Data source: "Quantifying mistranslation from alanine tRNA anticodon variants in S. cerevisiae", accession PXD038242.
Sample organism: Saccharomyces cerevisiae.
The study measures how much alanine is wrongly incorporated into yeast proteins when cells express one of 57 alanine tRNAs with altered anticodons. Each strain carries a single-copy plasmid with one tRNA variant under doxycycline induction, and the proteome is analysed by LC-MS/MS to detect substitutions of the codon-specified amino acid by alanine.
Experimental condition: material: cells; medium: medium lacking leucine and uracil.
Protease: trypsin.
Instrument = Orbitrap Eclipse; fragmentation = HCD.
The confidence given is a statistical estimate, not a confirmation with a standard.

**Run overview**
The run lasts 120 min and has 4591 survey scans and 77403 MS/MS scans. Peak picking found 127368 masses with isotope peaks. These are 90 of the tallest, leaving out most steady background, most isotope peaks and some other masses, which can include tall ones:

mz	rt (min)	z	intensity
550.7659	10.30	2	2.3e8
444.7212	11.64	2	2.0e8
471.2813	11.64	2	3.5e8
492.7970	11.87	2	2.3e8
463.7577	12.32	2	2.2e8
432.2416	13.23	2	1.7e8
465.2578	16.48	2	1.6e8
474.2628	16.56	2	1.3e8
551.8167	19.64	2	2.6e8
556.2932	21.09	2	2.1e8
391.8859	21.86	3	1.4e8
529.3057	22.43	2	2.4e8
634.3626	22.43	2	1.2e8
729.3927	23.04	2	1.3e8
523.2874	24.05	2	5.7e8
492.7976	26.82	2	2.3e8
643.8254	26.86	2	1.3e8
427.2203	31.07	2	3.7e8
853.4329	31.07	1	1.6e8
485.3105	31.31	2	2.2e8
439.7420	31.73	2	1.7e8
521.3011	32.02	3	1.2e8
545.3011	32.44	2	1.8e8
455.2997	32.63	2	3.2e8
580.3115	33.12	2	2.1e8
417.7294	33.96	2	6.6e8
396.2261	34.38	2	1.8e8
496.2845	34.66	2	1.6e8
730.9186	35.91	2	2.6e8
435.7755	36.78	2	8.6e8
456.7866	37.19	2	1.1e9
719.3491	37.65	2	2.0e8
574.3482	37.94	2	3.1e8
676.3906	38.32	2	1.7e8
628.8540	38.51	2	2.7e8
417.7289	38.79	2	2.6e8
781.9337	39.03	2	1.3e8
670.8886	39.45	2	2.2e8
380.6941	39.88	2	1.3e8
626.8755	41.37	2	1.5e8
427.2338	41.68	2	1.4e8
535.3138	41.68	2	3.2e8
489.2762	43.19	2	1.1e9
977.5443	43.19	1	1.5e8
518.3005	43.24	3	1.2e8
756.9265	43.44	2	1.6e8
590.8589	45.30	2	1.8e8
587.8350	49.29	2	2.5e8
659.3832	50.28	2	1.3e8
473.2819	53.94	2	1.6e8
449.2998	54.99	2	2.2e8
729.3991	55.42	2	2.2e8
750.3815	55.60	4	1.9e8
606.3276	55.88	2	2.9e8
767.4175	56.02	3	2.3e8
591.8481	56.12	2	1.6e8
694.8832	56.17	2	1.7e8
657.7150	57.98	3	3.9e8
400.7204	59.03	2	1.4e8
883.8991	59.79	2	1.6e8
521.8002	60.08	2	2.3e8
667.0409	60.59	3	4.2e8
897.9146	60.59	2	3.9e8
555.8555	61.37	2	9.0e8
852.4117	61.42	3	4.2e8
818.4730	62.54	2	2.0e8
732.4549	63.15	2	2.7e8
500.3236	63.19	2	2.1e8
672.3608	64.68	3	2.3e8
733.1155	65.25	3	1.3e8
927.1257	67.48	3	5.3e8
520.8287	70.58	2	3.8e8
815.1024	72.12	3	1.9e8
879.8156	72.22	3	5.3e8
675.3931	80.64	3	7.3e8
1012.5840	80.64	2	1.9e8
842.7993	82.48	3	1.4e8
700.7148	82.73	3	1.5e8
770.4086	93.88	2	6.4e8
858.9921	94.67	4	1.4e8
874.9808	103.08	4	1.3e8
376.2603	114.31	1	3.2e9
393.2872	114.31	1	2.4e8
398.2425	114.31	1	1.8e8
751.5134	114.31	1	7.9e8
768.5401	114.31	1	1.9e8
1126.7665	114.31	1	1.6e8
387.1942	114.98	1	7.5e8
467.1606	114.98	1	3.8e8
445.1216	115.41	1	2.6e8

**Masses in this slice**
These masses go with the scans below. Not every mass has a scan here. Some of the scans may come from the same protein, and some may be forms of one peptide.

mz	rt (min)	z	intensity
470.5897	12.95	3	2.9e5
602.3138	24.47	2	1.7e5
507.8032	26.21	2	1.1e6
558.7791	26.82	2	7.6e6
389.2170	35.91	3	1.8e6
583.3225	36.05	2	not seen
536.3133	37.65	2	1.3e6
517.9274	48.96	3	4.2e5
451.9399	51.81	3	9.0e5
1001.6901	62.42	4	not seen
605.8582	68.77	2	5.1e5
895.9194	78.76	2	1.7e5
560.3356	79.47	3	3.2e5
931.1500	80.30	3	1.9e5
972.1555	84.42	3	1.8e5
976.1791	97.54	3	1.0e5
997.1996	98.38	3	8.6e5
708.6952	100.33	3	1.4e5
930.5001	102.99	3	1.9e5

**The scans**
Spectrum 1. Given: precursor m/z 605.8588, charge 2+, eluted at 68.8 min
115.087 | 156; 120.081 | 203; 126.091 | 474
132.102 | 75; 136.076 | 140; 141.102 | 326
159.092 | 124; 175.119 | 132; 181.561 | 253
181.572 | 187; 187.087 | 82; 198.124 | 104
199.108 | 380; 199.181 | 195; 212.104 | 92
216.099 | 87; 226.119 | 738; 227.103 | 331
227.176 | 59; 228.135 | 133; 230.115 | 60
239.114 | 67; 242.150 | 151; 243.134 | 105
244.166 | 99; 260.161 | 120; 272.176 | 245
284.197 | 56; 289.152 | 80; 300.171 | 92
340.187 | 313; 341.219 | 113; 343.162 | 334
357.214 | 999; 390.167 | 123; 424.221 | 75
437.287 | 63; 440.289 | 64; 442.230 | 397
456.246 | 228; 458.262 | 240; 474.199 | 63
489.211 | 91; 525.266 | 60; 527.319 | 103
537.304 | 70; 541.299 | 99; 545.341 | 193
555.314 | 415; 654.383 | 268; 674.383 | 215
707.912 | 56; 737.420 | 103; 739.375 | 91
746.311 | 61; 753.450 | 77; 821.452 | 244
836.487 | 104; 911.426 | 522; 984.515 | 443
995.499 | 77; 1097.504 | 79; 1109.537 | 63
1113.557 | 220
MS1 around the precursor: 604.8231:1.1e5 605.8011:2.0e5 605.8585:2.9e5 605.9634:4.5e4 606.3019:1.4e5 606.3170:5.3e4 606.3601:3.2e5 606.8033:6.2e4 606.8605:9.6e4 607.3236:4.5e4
Top hit: VDGK[+42.0106]IVVTPQI, probability 0.98
From: DNA-directed RNA polymerase III subunit RPC4 (RPC53, P25441)
Peak labels: immonium K(ac)-17 at 126.091 | y1 at 132.102 | y2-18 at 242.150 | y2-17 at 243.134 | y2 at 260.161 | y3-17 at 340.187 | internal GK[+42.0106]I at 341.219 | internal DGK[+42.0106] at 343.162 | y3 at 357.214 | b4-18 at 424.221 | internal GK[+42.0106]IV at 440.289 | b4 at 442.230 | internal DGK[+42.0106]I at 456.246 | y4 at 458.262 | a5 at 527.319 | b5-18 at 537.304 | b5 at 555.314 | b6 at 654.383 | b7 at 753.450 | b8-18 at 836.487

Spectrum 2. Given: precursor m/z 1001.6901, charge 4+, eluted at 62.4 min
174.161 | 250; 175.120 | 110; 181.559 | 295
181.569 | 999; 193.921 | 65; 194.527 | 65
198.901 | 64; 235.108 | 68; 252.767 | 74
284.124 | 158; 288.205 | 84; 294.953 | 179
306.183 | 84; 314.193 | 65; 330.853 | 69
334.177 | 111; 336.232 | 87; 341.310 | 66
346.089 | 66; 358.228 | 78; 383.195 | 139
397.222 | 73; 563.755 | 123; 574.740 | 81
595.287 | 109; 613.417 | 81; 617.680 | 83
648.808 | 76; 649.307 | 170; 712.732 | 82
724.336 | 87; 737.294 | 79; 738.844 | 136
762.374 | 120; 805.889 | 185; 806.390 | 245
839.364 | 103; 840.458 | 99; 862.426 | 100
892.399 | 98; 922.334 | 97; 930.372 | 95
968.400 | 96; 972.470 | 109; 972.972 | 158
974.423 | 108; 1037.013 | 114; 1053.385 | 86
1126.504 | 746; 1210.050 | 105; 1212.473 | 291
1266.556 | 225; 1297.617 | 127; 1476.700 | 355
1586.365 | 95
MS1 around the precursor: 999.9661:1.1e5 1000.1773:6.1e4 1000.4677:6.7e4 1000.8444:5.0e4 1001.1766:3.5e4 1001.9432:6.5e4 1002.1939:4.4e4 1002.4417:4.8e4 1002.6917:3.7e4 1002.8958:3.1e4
Top hit: K[+42.0106]YNFEDEEDFIDDDDGAGYISGK[+42.0106]K[+42.0106]PHNEHSYSR, probability 0.80; else anything else, probability 0.20
From: DNA polymerase alpha-binding protein (CTF4, Q01454), if the peptide is right
Peak labels: y1 at 175.120 | a2 at 306.183 | b2 at 334.177 | internal DDD at 346.089 | y9^2+ at 563.755 | b4 at 595.287 | y10^2+ at 648.808 | y5 at 649.307 | b5 at 724.336 | y12^2+ at 762.374 | y13^2+ at 805.889 | y13^2+ iso1 at 806.390 | b6 at 839.364 | y14^2+ at 862.426 | y7 at 892.399 | b7 at 968.400 | y16^2+ at 972.470 | y16^2+ iso1 at 972.972 | y9 at 1126.504 | b9 at 1212.473 | y22^2+ at 1266.556

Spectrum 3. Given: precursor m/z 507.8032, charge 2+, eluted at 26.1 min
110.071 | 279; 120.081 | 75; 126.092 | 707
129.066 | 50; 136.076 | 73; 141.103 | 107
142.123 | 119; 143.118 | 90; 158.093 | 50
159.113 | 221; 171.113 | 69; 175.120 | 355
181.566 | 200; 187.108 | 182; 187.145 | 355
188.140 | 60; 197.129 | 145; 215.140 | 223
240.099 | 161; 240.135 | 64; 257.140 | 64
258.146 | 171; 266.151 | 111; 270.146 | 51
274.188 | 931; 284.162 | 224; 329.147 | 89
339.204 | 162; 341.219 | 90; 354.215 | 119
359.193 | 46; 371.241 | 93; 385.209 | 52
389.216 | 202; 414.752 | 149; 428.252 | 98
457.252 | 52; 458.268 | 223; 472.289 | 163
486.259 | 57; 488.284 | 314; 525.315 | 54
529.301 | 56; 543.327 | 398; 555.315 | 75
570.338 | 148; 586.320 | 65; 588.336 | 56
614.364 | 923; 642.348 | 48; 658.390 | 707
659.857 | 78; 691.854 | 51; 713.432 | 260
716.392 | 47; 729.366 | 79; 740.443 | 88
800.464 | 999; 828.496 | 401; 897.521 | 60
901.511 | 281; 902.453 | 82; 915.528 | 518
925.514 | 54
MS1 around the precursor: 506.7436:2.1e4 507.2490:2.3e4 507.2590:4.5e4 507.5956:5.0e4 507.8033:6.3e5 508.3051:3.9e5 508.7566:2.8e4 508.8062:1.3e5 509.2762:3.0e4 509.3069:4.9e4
Top hit: ITSVAATPVR, probability 0.99
From: DNA polymerase alpha-binding protein (CTF4, Q01454)
Peak labels: internal VA-28 at 143.118 | y1-17 at 158.093 | internal SV-28 at 159.113 | internal VA at 171.113 | y1 at 175.120 | internal SV at 187.108 | a2 at 187.145 | b2-18 at 197.129 | b2 at 215.140 | internal SVA-18 at 240.135 | internal SVA at 258.146 | internal ATP at 270.146 | y2 at 274.188 | b3-18 at 284.162 | y3-17 at 354.215 | internal TSVA at 359.193 | y3 at 371.241 | y4 at 472.289 | y5-18 at 525.315 | y5 at 543.327 | y6 at 614.364 | y7 at 713.432 | y8 at 800.464 | y9 at 901.511

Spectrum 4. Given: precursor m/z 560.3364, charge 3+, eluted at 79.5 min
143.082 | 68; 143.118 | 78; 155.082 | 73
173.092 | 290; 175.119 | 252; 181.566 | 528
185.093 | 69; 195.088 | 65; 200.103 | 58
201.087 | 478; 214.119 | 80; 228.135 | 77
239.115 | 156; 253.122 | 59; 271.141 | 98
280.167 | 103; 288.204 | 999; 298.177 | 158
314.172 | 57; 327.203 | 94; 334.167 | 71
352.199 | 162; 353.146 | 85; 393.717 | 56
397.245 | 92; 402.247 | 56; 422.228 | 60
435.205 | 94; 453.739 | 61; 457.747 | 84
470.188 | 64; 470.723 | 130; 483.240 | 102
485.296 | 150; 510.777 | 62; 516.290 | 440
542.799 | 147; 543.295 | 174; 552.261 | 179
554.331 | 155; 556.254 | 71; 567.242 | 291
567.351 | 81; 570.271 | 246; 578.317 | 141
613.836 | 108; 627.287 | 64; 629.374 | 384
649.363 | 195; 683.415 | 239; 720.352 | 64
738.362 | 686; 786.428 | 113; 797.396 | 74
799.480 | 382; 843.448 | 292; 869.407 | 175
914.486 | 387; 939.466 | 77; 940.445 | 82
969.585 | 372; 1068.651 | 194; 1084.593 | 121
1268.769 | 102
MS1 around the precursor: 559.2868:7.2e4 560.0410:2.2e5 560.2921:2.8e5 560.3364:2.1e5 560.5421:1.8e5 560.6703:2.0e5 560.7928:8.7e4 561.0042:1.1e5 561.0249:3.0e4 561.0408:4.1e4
Top hit: AELPSLVK[+42.0106]K[+42.0106]INNIR, probability 0.90
From: DNA polymerase alpha-binding protein (CTF4, Q01454)
Peak labels: immonium K(ac) at 143.118 | a2 at 173.092 | y1 at 175.119 | internal PS at 185.093 | b2 at 201.087 | internal IN at 228.135 | internal LPS-18 at 280.167 | y2 at 288.204 | internal LPS at 298.177 | b3 at 314.172 | internal PSLV at 397.245 | y3 at 402.247 | y7^2+ at 485.296 | y4 at 516.290 | parent-18^3+ at 554.331 | internal PSLVK[+42.0106] at 567.351 | y5 at 629.374 | y11^2+ at 683.415 | y6 at 799.480 | y7 at 969.585 | y8 at 1068.651 | y10 at 1268.769

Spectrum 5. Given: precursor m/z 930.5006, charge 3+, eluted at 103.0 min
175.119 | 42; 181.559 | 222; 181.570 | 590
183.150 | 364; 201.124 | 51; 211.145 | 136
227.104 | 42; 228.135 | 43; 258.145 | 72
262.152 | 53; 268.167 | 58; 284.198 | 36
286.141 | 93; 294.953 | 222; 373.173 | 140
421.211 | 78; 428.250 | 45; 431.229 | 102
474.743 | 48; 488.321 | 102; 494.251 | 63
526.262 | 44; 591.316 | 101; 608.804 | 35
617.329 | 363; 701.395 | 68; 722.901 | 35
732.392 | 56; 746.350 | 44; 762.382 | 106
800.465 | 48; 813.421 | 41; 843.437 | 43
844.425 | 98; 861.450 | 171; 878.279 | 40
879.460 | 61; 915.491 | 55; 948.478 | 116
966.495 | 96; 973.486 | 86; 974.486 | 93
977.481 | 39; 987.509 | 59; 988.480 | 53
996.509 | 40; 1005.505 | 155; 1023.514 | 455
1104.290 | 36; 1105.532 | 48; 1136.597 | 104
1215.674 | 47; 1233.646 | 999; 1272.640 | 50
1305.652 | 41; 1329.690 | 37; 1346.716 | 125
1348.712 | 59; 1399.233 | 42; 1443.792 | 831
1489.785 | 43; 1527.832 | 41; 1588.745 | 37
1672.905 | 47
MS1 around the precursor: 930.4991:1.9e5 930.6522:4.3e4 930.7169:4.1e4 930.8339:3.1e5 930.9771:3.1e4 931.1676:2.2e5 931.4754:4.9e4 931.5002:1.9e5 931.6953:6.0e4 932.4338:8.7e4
Top hit: K[+42.0106]SYK[+42.0106]GNVSGIDIPLPIGSFEDLISR, probability 0.85; else anything else, probability 0.15
From: ATP-dependent RNA helicase ROK1 (ROK1, P45818)
Peak labels: y1 at 175.119 | internal IP-28 at 183.150 | internal IS at 201.124 | internal IP at 211.145 | internal K[+42.0106]G at 228.135 | b2 at 258.145 | y2 at 262.152 | internal PIG at 268.167 | internal GID at 286.141 | internal SGID at 373.173 | b3 at 421.211 | b7^2+ at 431.229 | b8^2+ at 474.743 | y4 at 488.321 | b9-18^2+ at 494.251 | b4 at 591.316 | b11-17^2+ at 608.804 | y11^2+ at 617.329 | y6 at 732.392 | b6 at 762.382 | b7-18 at 843.437 | b7-17 at 844.425 | b7 at 861.450 | y7 at 879.460 | b8 at 948.478 | y8 at 966.495 | b9-17 at 988.480 | b9 at 1005.505 | y9 at 1023.514 | y10 at 1136.597 | y11 at 1233.646 | y13 at 1443.792

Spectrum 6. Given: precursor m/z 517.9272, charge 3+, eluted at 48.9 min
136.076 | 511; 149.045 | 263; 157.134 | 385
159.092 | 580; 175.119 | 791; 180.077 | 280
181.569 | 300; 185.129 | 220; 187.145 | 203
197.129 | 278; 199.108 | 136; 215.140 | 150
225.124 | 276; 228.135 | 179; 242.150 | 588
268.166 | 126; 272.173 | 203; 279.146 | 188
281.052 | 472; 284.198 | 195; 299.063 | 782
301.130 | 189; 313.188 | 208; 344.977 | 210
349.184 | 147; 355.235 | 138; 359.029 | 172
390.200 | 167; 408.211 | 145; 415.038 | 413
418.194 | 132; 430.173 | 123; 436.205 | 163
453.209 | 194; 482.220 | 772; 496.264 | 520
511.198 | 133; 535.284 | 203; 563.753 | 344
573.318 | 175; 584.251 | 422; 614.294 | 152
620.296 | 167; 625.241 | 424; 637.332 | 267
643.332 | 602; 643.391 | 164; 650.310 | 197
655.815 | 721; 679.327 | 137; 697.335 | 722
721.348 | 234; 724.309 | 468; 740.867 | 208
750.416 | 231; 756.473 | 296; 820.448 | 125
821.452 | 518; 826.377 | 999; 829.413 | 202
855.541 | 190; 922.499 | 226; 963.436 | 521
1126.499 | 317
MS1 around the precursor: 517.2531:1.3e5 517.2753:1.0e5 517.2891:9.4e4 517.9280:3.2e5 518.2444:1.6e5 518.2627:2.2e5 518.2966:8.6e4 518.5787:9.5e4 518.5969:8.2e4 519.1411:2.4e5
Top hit: AK[+42.0106]ALYHELMYDR, probability 0.99
From: ATP-dependent RNA helicase ROK1 (ROK1, P45818)
Peak labels: immonium Y at 136.076 | y1 at 175.119 | b2-17 at 225.124 | b2 at 242.150 | b3 at 313.188 | internal K[+42.0106]AL at 355.235 | internal YHE at 430.173 | y3 at 453.209 | y7^2+ at 482.220 | y8^2+ at 563.753 | y4 at 584.251 | y9^2+ at 620.296 | y10^2+ at 655.815 | y5-18 at 679.327 | y5 at 697.335 | y11^2+ at 740.867 | y6 at 826.377 | y7 at 963.436 | y8 at 1126.499

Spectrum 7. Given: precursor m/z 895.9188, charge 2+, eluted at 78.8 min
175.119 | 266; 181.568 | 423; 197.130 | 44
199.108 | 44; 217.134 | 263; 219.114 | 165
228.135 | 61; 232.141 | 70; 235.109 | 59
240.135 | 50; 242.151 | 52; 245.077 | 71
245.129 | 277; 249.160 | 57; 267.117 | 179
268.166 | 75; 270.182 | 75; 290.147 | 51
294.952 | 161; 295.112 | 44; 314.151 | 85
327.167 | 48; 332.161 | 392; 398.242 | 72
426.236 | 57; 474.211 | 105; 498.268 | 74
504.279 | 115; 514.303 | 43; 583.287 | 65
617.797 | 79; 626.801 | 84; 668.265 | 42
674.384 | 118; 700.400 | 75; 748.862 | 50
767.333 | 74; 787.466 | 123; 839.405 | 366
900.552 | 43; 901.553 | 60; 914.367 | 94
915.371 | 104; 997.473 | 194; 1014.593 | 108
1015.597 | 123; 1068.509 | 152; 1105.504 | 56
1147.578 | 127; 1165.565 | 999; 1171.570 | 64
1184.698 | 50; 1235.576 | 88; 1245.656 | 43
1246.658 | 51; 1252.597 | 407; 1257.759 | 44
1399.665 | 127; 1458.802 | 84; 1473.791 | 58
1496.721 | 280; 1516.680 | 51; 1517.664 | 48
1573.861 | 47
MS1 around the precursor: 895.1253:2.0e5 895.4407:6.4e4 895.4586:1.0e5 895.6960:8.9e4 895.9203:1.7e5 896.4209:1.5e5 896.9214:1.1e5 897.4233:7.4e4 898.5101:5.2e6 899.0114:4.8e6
Top hit: YMPFSPAGTPFGFTDR, probability 0.99
From: DNA polymerase alpha-binding protein (CTF4, Q01454)
Peak labels: y1 at 175.119 | internal TP at 199.108 | internal PF-28 at 217.134 | internal FS at 235.109 | internal PF at 245.129 | a2 at 267.117 | y2 at 290.147 | b2 at 295.112 | internal PFS-18 at 314.151 | internal PAGT at 327.167 | internal PFS at 332.161 | y11^2+ at 583.287 | y12-18^2+ at 617.797 | y12^2+ at 626.801 | y14^2+ at 748.862 | y7 at 839.405 | y9 at 997.473 | y10 at 1068.509 | y11 at 1165.565 | y12 at 1252.597 | y13 at 1399.665 | y14 at 1496.721

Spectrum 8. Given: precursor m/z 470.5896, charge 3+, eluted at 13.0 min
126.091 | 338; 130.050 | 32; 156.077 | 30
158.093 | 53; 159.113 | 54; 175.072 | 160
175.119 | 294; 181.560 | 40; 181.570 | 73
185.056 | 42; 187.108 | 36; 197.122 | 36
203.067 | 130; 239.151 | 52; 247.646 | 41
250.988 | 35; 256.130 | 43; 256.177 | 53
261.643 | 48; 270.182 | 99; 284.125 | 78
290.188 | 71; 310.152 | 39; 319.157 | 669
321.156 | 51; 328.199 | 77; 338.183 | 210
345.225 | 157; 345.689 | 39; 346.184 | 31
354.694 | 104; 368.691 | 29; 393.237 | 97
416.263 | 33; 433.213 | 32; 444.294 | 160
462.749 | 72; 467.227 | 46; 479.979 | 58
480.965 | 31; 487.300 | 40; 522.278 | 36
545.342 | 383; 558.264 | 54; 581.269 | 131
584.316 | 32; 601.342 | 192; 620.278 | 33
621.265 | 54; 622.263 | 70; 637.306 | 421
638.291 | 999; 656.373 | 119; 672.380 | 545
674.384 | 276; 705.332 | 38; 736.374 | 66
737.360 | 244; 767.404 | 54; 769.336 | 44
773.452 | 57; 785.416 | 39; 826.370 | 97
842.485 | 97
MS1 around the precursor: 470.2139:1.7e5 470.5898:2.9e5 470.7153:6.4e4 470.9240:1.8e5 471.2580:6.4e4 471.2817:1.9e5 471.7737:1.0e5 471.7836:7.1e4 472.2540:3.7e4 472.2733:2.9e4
Top hit: VRHEDVETVK[+42.0106]R, probability 0.99
From: DNA-directed RNA polymerase III subunit RPC4 (RPC53, P25441)
Peak labels: immonium K(ac)-17 at 126.091 | y1-17 at 158.093 | y1 at 175.119 | b3^2+ at 197.122 | b2-17 at 239.151 | b2 at 256.177 | b4^2+ at 261.643 | internal VK[+42.0106] at 270.182 | b5-18^2+ at 310.152 | b5^2+ at 319.157 | y2-17 at 328.199 | y2 at 345.225 | b6^2+ at 368.691 | b3 at 393.237 | b7^2+ at 433.213 | y3 at 444.294 | b4 at 522.278 | y4 at 545.342 | b5-17 at 620.278 | b5 at 637.306 | y5-18 at 656.373 | y5 at 674.384 | b6 at 736.374 | y6 at 773.452
Another precursor seems to contribute: DSVGNEYR (2+), giving b2 at 203.067 | y2 at 338.183 | y3 at 467.227 | y4 at 581.269 | y5 at 638.291 | y6 at 737.360

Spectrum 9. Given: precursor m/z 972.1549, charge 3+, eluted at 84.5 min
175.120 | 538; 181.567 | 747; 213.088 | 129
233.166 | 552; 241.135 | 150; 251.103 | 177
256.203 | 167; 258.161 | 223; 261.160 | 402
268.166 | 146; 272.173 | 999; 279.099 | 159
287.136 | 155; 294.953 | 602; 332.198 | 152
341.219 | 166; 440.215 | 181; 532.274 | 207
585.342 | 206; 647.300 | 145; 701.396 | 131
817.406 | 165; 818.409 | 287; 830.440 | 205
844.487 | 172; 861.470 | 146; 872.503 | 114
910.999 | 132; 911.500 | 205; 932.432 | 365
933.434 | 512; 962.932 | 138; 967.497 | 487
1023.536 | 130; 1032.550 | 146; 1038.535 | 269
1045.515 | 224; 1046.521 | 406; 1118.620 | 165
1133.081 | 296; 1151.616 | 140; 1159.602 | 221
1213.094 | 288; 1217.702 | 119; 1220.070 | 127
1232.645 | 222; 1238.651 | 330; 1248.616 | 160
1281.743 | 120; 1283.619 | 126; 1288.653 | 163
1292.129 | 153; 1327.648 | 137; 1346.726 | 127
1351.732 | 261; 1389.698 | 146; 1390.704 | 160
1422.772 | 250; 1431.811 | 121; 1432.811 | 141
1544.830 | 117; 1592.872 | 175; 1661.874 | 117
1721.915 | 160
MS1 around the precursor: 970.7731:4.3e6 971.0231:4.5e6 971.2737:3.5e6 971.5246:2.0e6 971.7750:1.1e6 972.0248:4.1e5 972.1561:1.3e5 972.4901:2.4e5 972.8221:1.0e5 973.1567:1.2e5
Top hit: LFASAC[+57.0215]SDQNVEK[+42.0106]ALSLAHELK[+42.0106]QDR, probability 0.90
From: DNA polymerase alpha-binding protein (CTF4, Q01454)
Peak labels: y1 at 175.120 | a2 at 233.166 | b2 at 261.160 | b3 at 332.198 | y5 at 701.396 | y6 at 830.440 | y14^2+ at 861.470 | y15^2+ at 910.999 | y15^2+ iso1 at 911.500 | y7 at 967.497 | y17-17^2+ at 1023.536 | y8 at 1038.535 | y19^2+ at 1133.081 | y9 at 1151.616 | y20^2+ at 1213.094 | y10 at 1238.651 | y21^2+ at 1248.616 | y22-17^2+ at 1283.619 | y22^2+ at 1292.129 | y23^2+ at 1327.648 | y11 at 1351.732 | y12 at 1422.772 | y13 at 1592.872 | y14 at 1721.915

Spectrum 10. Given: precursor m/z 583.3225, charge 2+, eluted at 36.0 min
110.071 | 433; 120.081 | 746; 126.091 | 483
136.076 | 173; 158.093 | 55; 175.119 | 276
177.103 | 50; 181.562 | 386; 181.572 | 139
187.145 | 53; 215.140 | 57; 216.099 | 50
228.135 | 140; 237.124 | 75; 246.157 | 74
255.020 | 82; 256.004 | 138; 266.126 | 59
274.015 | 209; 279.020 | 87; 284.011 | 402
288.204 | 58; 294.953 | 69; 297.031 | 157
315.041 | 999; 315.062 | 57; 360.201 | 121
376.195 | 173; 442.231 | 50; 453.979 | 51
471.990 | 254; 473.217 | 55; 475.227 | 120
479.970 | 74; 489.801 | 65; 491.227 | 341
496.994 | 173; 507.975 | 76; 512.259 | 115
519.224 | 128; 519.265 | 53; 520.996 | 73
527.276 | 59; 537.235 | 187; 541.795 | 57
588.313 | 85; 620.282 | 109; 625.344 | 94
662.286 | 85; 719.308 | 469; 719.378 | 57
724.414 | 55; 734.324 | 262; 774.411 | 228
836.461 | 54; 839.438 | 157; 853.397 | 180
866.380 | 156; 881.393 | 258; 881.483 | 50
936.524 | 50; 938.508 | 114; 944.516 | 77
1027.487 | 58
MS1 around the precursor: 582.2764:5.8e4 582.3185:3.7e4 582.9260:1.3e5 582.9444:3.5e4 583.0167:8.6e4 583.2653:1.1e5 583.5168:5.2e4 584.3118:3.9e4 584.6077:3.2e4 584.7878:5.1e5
Top hit: INVDVIHAER, probability 0.99
From: ATP-dependent RNA helicase ROK1 (ROK1, P45818)
Peak labels: immonium H at 110.071 | y1-17 at 158.093 | y1 at 175.119 | b2 at 228.135 | b4 at 442.231 | y4 at 512.259 | y5 at 625.344 | y6 at 724.414 | b7-17 at 774.411 | y7 at 839.438 | y8 at 938.508

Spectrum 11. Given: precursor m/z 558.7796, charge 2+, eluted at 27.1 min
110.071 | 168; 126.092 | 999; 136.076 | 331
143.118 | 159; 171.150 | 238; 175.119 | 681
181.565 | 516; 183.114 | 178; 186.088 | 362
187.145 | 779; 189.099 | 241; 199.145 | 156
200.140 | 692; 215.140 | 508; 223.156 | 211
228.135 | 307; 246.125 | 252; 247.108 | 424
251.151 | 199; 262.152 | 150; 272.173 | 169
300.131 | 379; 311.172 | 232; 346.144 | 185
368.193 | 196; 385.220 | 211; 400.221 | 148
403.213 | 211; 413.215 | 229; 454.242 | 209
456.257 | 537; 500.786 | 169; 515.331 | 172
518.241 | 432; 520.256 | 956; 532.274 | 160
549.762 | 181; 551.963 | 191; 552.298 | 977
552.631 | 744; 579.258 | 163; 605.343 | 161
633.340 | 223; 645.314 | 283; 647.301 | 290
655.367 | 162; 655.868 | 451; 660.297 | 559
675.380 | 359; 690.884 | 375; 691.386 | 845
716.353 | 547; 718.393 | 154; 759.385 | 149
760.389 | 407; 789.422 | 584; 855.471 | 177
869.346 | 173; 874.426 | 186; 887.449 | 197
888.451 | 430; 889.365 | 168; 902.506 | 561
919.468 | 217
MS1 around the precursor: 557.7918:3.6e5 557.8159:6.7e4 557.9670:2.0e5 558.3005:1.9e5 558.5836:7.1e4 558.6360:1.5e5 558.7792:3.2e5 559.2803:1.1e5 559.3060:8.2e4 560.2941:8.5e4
Top hit: unidentified

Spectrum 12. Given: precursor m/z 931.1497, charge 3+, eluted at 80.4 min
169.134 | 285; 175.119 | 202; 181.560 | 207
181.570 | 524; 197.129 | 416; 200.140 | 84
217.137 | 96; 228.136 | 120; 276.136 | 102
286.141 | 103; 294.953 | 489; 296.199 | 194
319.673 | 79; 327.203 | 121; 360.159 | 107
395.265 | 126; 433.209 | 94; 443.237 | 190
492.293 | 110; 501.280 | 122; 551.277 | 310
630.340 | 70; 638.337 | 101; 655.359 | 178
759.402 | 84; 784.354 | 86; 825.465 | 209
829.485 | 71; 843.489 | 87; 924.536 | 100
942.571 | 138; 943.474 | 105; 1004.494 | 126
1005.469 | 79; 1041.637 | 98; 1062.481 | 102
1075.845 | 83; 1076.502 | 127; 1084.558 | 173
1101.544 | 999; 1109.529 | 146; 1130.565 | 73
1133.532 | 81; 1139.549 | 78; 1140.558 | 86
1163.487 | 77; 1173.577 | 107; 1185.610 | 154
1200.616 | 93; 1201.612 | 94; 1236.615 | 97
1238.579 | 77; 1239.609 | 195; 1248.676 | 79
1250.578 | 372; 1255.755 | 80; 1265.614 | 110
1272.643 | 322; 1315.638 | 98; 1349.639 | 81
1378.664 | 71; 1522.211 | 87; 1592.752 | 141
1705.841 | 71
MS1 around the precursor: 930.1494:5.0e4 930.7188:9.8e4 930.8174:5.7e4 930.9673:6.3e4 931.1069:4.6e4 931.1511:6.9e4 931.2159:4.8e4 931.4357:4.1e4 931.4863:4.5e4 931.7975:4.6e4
Top hit: GIDFK[+42.0106]GVNLVINYDVPGSSQAYVHR isolated at M+1, probability 0.90
From: ATP-dependent RNA helicase ROK1 (ROK1, P45818)
Peak labels: y1 at 175.119 | b3 at 286.141 | internal K[+42.0106]GV at 327.203 | b4 at 433.209 | y10^2+ at 551.277 | b7 at 759.402 | y9 at 1004.494 | y10 at 1101.544 | y11 at 1200.616 | y11 iso1 at 1201.612 | y12 at 1315.638 | y14 at 1592.752 | y15 at 1705.841

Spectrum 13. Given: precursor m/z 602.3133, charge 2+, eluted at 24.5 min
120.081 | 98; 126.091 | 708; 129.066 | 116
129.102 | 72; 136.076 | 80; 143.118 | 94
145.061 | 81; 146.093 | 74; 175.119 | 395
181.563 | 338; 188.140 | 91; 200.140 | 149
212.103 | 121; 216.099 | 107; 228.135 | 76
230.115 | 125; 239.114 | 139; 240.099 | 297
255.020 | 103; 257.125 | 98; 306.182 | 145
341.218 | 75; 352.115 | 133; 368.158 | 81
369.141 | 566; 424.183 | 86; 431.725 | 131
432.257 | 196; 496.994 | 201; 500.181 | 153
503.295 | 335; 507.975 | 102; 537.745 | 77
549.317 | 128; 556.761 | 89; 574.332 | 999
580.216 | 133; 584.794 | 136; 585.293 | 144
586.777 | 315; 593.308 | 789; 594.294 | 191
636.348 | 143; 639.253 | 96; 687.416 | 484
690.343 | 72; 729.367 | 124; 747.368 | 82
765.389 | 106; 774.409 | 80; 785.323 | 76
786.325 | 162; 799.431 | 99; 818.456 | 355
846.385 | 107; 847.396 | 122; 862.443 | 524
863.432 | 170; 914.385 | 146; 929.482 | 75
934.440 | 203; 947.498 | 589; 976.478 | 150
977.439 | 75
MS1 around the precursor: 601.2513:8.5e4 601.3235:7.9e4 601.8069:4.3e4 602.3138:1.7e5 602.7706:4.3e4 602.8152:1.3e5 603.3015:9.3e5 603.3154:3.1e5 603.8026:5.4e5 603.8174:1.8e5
Top hit: QQEMIAASK[+42.0106]R, probability 0.99
From: ATP-dependent RNA helicase ROK1 (ROK1, P45818)
Peak labels: immonium K(ac)-17 at 126.091 | immonium K(ac) at 143.118 | y1 at 175.119 | internal AAS-18 at 212.103 | internal AAS at 230.115 | b2-18 at 239.114 | b2-17 at 240.099 | b2 at 257.125 | b3-18 at 368.158 | b3-17 at 369.141 | y3 at 432.257 | b4-17 at 500.181 | y4 at 503.295 | y5 at 574.332 | parent-18^2+ at 593.308 | y6 at 687.416 | y7 at 818.456 | y8-18 at 929.482 | y8 at 947.498

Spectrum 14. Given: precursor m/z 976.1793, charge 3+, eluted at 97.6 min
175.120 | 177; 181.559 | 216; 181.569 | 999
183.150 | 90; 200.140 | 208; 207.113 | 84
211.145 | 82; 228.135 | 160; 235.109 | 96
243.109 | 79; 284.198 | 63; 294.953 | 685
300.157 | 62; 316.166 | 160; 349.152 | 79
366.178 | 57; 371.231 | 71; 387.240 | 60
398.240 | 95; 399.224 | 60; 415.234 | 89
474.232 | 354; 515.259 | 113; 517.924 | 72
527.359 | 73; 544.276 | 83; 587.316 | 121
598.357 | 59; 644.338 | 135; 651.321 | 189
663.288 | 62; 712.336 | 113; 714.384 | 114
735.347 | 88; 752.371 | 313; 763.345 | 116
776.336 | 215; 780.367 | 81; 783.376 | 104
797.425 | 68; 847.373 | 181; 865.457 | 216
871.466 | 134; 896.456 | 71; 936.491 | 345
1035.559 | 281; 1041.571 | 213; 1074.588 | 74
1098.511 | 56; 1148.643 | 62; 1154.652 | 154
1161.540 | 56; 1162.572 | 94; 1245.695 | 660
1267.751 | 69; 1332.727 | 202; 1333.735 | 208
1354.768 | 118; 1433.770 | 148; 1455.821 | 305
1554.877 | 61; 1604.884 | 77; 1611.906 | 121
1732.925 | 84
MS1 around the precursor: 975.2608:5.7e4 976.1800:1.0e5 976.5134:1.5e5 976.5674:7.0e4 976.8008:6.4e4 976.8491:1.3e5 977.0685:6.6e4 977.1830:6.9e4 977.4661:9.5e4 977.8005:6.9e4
Top hit: SFNQFGVPFAVEK[+42.0106]TSPIVALTAQNYR, probability 0.99
From: DNA polymerase alpha-binding protein (CTF4, Q01454)
Peak labels: y1 at 175.120 | a2 at 207.113 | b2 at 235.109 | internal IVA at 284.198 | internal AVE at 300.157 | internal PFA at 316.166 | b3 at 349.152 | internal VEK[+42.0106] at 399.224 | internal VPFA at 415.234 | internal PFAVE at 544.276 | y5 at 651.321 | b6-18 at 663.288 | internal PFAVEK[+42.0106] at 714.384 | y6-17 at 735.347 | y6 at 752.371 | b7-17 at 763.345 | b7 at 780.367 | y7 at 865.457 | y8 at 936.491 | y9 at 1035.559 | y10 at 1148.643 | y11 at 1245.695 | y12 at 1332.727 | y12 iso1 at 1333.735 | y13 at 1433.770 | y15 at 1732.925

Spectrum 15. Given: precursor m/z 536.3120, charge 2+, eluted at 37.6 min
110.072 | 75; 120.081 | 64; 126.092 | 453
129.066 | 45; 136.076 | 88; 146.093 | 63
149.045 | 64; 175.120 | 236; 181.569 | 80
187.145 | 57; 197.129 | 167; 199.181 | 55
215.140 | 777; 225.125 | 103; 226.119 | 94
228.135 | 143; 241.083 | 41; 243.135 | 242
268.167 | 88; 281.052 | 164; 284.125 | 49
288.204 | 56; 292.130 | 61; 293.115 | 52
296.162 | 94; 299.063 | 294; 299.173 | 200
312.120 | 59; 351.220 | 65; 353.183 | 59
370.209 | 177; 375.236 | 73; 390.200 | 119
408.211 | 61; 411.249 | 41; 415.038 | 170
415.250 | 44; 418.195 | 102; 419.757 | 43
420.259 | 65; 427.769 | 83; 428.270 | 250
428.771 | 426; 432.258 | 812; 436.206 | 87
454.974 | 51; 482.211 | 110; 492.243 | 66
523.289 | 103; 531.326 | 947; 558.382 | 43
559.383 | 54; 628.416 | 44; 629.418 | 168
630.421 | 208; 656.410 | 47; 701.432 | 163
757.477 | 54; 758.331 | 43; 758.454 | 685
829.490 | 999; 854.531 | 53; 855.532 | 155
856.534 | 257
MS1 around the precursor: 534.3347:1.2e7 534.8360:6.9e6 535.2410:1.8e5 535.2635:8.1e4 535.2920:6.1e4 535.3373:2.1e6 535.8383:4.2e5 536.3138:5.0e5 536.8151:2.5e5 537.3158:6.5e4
Top hit: ELAGK[+42.0106]VGSIR, probability 0.99
From: DNA-directed RNA polymerase III subunit RPC4 (RPC53, P25441)
Peak labels: immonium K(ac)-17 at 126.092 | internal AG at 129.066 | y1 at 175.120 | a2 at 215.140 | b2-18 at 225.125 | internal GK[+42.0106] at 228.135 | b2 at 243.135 | y2 at 288.204 | b3-18 at 296.162 | internal AGK[+42.0106] at 299.173 | y6^2+ at 351.220 | b4-18 at 353.183 | y3 at 375.236 | y8^2+ at 415.250 | y4 at 432.258 | b5-18 at 523.289 | y5 at 531.326 | y6 at 701.432 | y7 at 758.454 | y8 at 829.490

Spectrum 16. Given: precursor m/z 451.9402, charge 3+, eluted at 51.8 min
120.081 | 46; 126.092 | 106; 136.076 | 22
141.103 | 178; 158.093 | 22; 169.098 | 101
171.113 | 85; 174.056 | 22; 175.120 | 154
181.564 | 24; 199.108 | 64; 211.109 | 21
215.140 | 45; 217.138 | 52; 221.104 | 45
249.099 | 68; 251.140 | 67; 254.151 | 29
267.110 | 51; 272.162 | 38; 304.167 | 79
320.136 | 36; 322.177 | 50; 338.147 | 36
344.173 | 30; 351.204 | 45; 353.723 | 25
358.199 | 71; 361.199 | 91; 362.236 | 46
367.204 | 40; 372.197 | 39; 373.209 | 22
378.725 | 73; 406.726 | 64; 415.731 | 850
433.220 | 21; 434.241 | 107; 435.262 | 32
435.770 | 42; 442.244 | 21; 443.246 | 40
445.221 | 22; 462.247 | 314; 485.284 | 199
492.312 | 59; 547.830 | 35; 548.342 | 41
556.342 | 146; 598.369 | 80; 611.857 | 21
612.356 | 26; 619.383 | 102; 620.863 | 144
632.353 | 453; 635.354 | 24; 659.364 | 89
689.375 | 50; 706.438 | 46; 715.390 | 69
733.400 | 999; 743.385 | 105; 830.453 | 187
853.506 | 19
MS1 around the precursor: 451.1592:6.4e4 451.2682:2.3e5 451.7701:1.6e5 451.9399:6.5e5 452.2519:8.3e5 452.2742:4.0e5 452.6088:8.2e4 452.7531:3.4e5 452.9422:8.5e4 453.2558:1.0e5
Top hit: IEQLFPVRPVR, probability 0.90
From: DNA-directed RNA polymerase III subunit RPC4 (RPC53, P25441)
Peak labels: immonium F at 120.081 | y1-17 at 158.093 | y1 at 175.120 | a2 at 215.140 | y6-17^2+ at 353.723 | y6^2+ at 362.236 | y7^2+ at 435.770 | y8^2+ at 492.312 | y9-17^2+ at 547.830 | y9^2+ at 556.342 | y10-18^2+ at 611.857 | y10-17^2+ at 612.356 | y10^2+ at 620.863 | y6-17 at 706.438 | y7-17 at 853.506

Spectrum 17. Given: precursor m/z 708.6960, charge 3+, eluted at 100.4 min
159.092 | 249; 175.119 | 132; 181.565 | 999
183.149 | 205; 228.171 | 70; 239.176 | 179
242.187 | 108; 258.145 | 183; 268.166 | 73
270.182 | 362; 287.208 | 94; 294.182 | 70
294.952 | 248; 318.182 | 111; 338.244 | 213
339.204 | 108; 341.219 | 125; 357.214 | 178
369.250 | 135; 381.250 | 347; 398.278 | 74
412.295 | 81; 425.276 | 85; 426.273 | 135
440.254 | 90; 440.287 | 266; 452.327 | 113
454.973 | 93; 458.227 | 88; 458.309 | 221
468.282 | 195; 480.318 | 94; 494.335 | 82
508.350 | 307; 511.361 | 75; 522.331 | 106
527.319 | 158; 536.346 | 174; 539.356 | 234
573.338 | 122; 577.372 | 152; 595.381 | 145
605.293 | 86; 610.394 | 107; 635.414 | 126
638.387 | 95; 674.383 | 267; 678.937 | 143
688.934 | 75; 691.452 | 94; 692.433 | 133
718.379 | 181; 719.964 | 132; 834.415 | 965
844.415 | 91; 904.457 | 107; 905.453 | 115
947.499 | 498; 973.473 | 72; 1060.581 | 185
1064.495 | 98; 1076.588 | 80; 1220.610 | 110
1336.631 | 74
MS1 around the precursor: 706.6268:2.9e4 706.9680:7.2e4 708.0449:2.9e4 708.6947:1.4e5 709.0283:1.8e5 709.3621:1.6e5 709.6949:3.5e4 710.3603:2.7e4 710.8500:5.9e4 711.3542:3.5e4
Top hit: FK[+42.0106]TGELWC[+57.0215]LIC[+57.0215]TDVLAR, probability 0.95
From: ATP-dependent RNA helicase ROK1 (ROK1, P45818)
Peak labels: immonium W at 159.092 | y1 at 175.119 | b2 at 318.182 | internal K[+42.0106]TGE at 458.227 | y4 at 458.309 | y5 at 573.338 | b5 at 605.293 | y6 at 674.383 | b6 at 718.379 | y7 at 834.415 | y14-18^2+ at 844.415 | b7 at 904.457 | b7 iso1 at 905.453 | y8 at 947.499 | y9 at 1060.581 | b8 at 1064.495 | y10 at 1220.610

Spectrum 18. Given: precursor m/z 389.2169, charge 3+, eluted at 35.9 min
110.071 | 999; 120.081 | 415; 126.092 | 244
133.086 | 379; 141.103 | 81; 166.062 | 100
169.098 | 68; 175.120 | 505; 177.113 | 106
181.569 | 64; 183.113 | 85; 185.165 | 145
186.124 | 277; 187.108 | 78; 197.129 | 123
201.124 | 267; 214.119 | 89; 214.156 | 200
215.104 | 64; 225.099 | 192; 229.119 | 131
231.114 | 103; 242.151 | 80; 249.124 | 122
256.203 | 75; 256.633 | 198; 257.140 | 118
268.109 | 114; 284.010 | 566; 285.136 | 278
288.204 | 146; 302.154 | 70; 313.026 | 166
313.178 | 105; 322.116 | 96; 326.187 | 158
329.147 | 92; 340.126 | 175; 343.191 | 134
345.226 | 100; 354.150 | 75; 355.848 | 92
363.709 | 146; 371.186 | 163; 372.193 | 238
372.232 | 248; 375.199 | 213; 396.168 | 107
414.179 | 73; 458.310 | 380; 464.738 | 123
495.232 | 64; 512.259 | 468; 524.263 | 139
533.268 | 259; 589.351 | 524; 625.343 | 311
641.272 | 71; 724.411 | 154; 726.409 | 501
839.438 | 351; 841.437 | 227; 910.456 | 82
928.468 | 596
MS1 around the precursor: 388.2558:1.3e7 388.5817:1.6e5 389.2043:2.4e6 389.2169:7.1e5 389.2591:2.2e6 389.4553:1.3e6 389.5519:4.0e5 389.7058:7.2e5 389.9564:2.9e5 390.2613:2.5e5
Same neutral mass as scan 10, at another charge and at about the same time. Recurring here: scan 10's y1, y4, y5, y6 and y7.
Top hit: INVDVIHAER, probability 0.99
From: ATP-dependent RNA helicase ROK1 (ROK1, P45818)
Peak labels: immonium H at 110.071 | y1 at 175.120 | y4^2+ at 256.633 | y5^2+ at 313.178 | internal NVD at 329.147 | y3 at 375.199 | y4-17 at 495.232 | y4 at 512.259 | y5 at 625.343 | y6 at 724.411 | y7 at 839.438

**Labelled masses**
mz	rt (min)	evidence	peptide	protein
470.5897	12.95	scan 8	VRHEDVETVK[+42.0106]R	RPC53
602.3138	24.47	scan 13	QQEMIAASK[+42.0106]R	ROK1
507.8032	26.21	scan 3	ITSVAATPVR	CTF4
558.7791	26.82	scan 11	unassigned	-
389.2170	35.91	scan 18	INVDVIHAER	ROK1
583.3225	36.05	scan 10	INVDVIHAER	ROK1
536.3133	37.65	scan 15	ELAGK[+42.0106]VGSIR	RPC53
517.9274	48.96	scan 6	AK[+42.0106]ALYHELMYDR	ROK1
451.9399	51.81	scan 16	IEQLFPVRPVR	RPC53
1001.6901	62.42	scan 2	K[+42.0106]YNFEDEEDFIDDDDGAGYISGK[+42.0106]K[+42.0106]PHNEHSYSR (uncertain)	CTF4, if the peptide is right
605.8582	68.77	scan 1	VDGK[+42.0106]IVVTPQI	RPC53
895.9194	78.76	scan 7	YMPFSPAGTPFGFTDR	CTF4
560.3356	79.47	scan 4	AELPSLVK[+42.0106]K[+42.0106]INNIR	CTF4
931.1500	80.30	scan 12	GIDFK[+42.0106]GVNLVINYDVPGSSQAYVHR isolated at M+1	ROK1
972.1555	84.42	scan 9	LFASAC[+57.0215]SDQNVEK[+42.0106]ALSLAHELK[+42.0106]QDR	CTF4
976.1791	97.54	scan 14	SFNQFGVPFAVEK[+42.0106]TSPIVALTAQNYR	CTF4
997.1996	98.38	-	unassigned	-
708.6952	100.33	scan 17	FK[+42.0106]TGELWC[+57.0215]LIC[+57.0215]TDVLAR	ROK1
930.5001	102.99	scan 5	K[+42.0106]SYK[+42.0106]GNVSGIDIPLPIGSFEDLISR	ROK1

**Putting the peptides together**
- Scans 1, 8, 15 and 16: 4 peptides of DNA-directed RNA polymerase III subunit RPC4 (RPC53, P25441). These scans cover residues 196-217, 355-364 and 412-422 of its 422 residues.
- Scans 3, 4, 7, 9 and 14: 5 peptides of DNA polymerase alpha-binding protein (CTF4, Q01454). These scans cover residues 476-491, 578-587, 599-624, 869-893 and 905-918 of its 927 residues. Scan 2 may belong here too.
- Scans 5, 6, 10, 12, 13, 17 and 18: 6 peptides of ATP-dependent RNA helicase ROK1 (ROK1, P45818). These scans cover residues 102-126, 385-406, 418-459 and 542-551 of its 564 residues.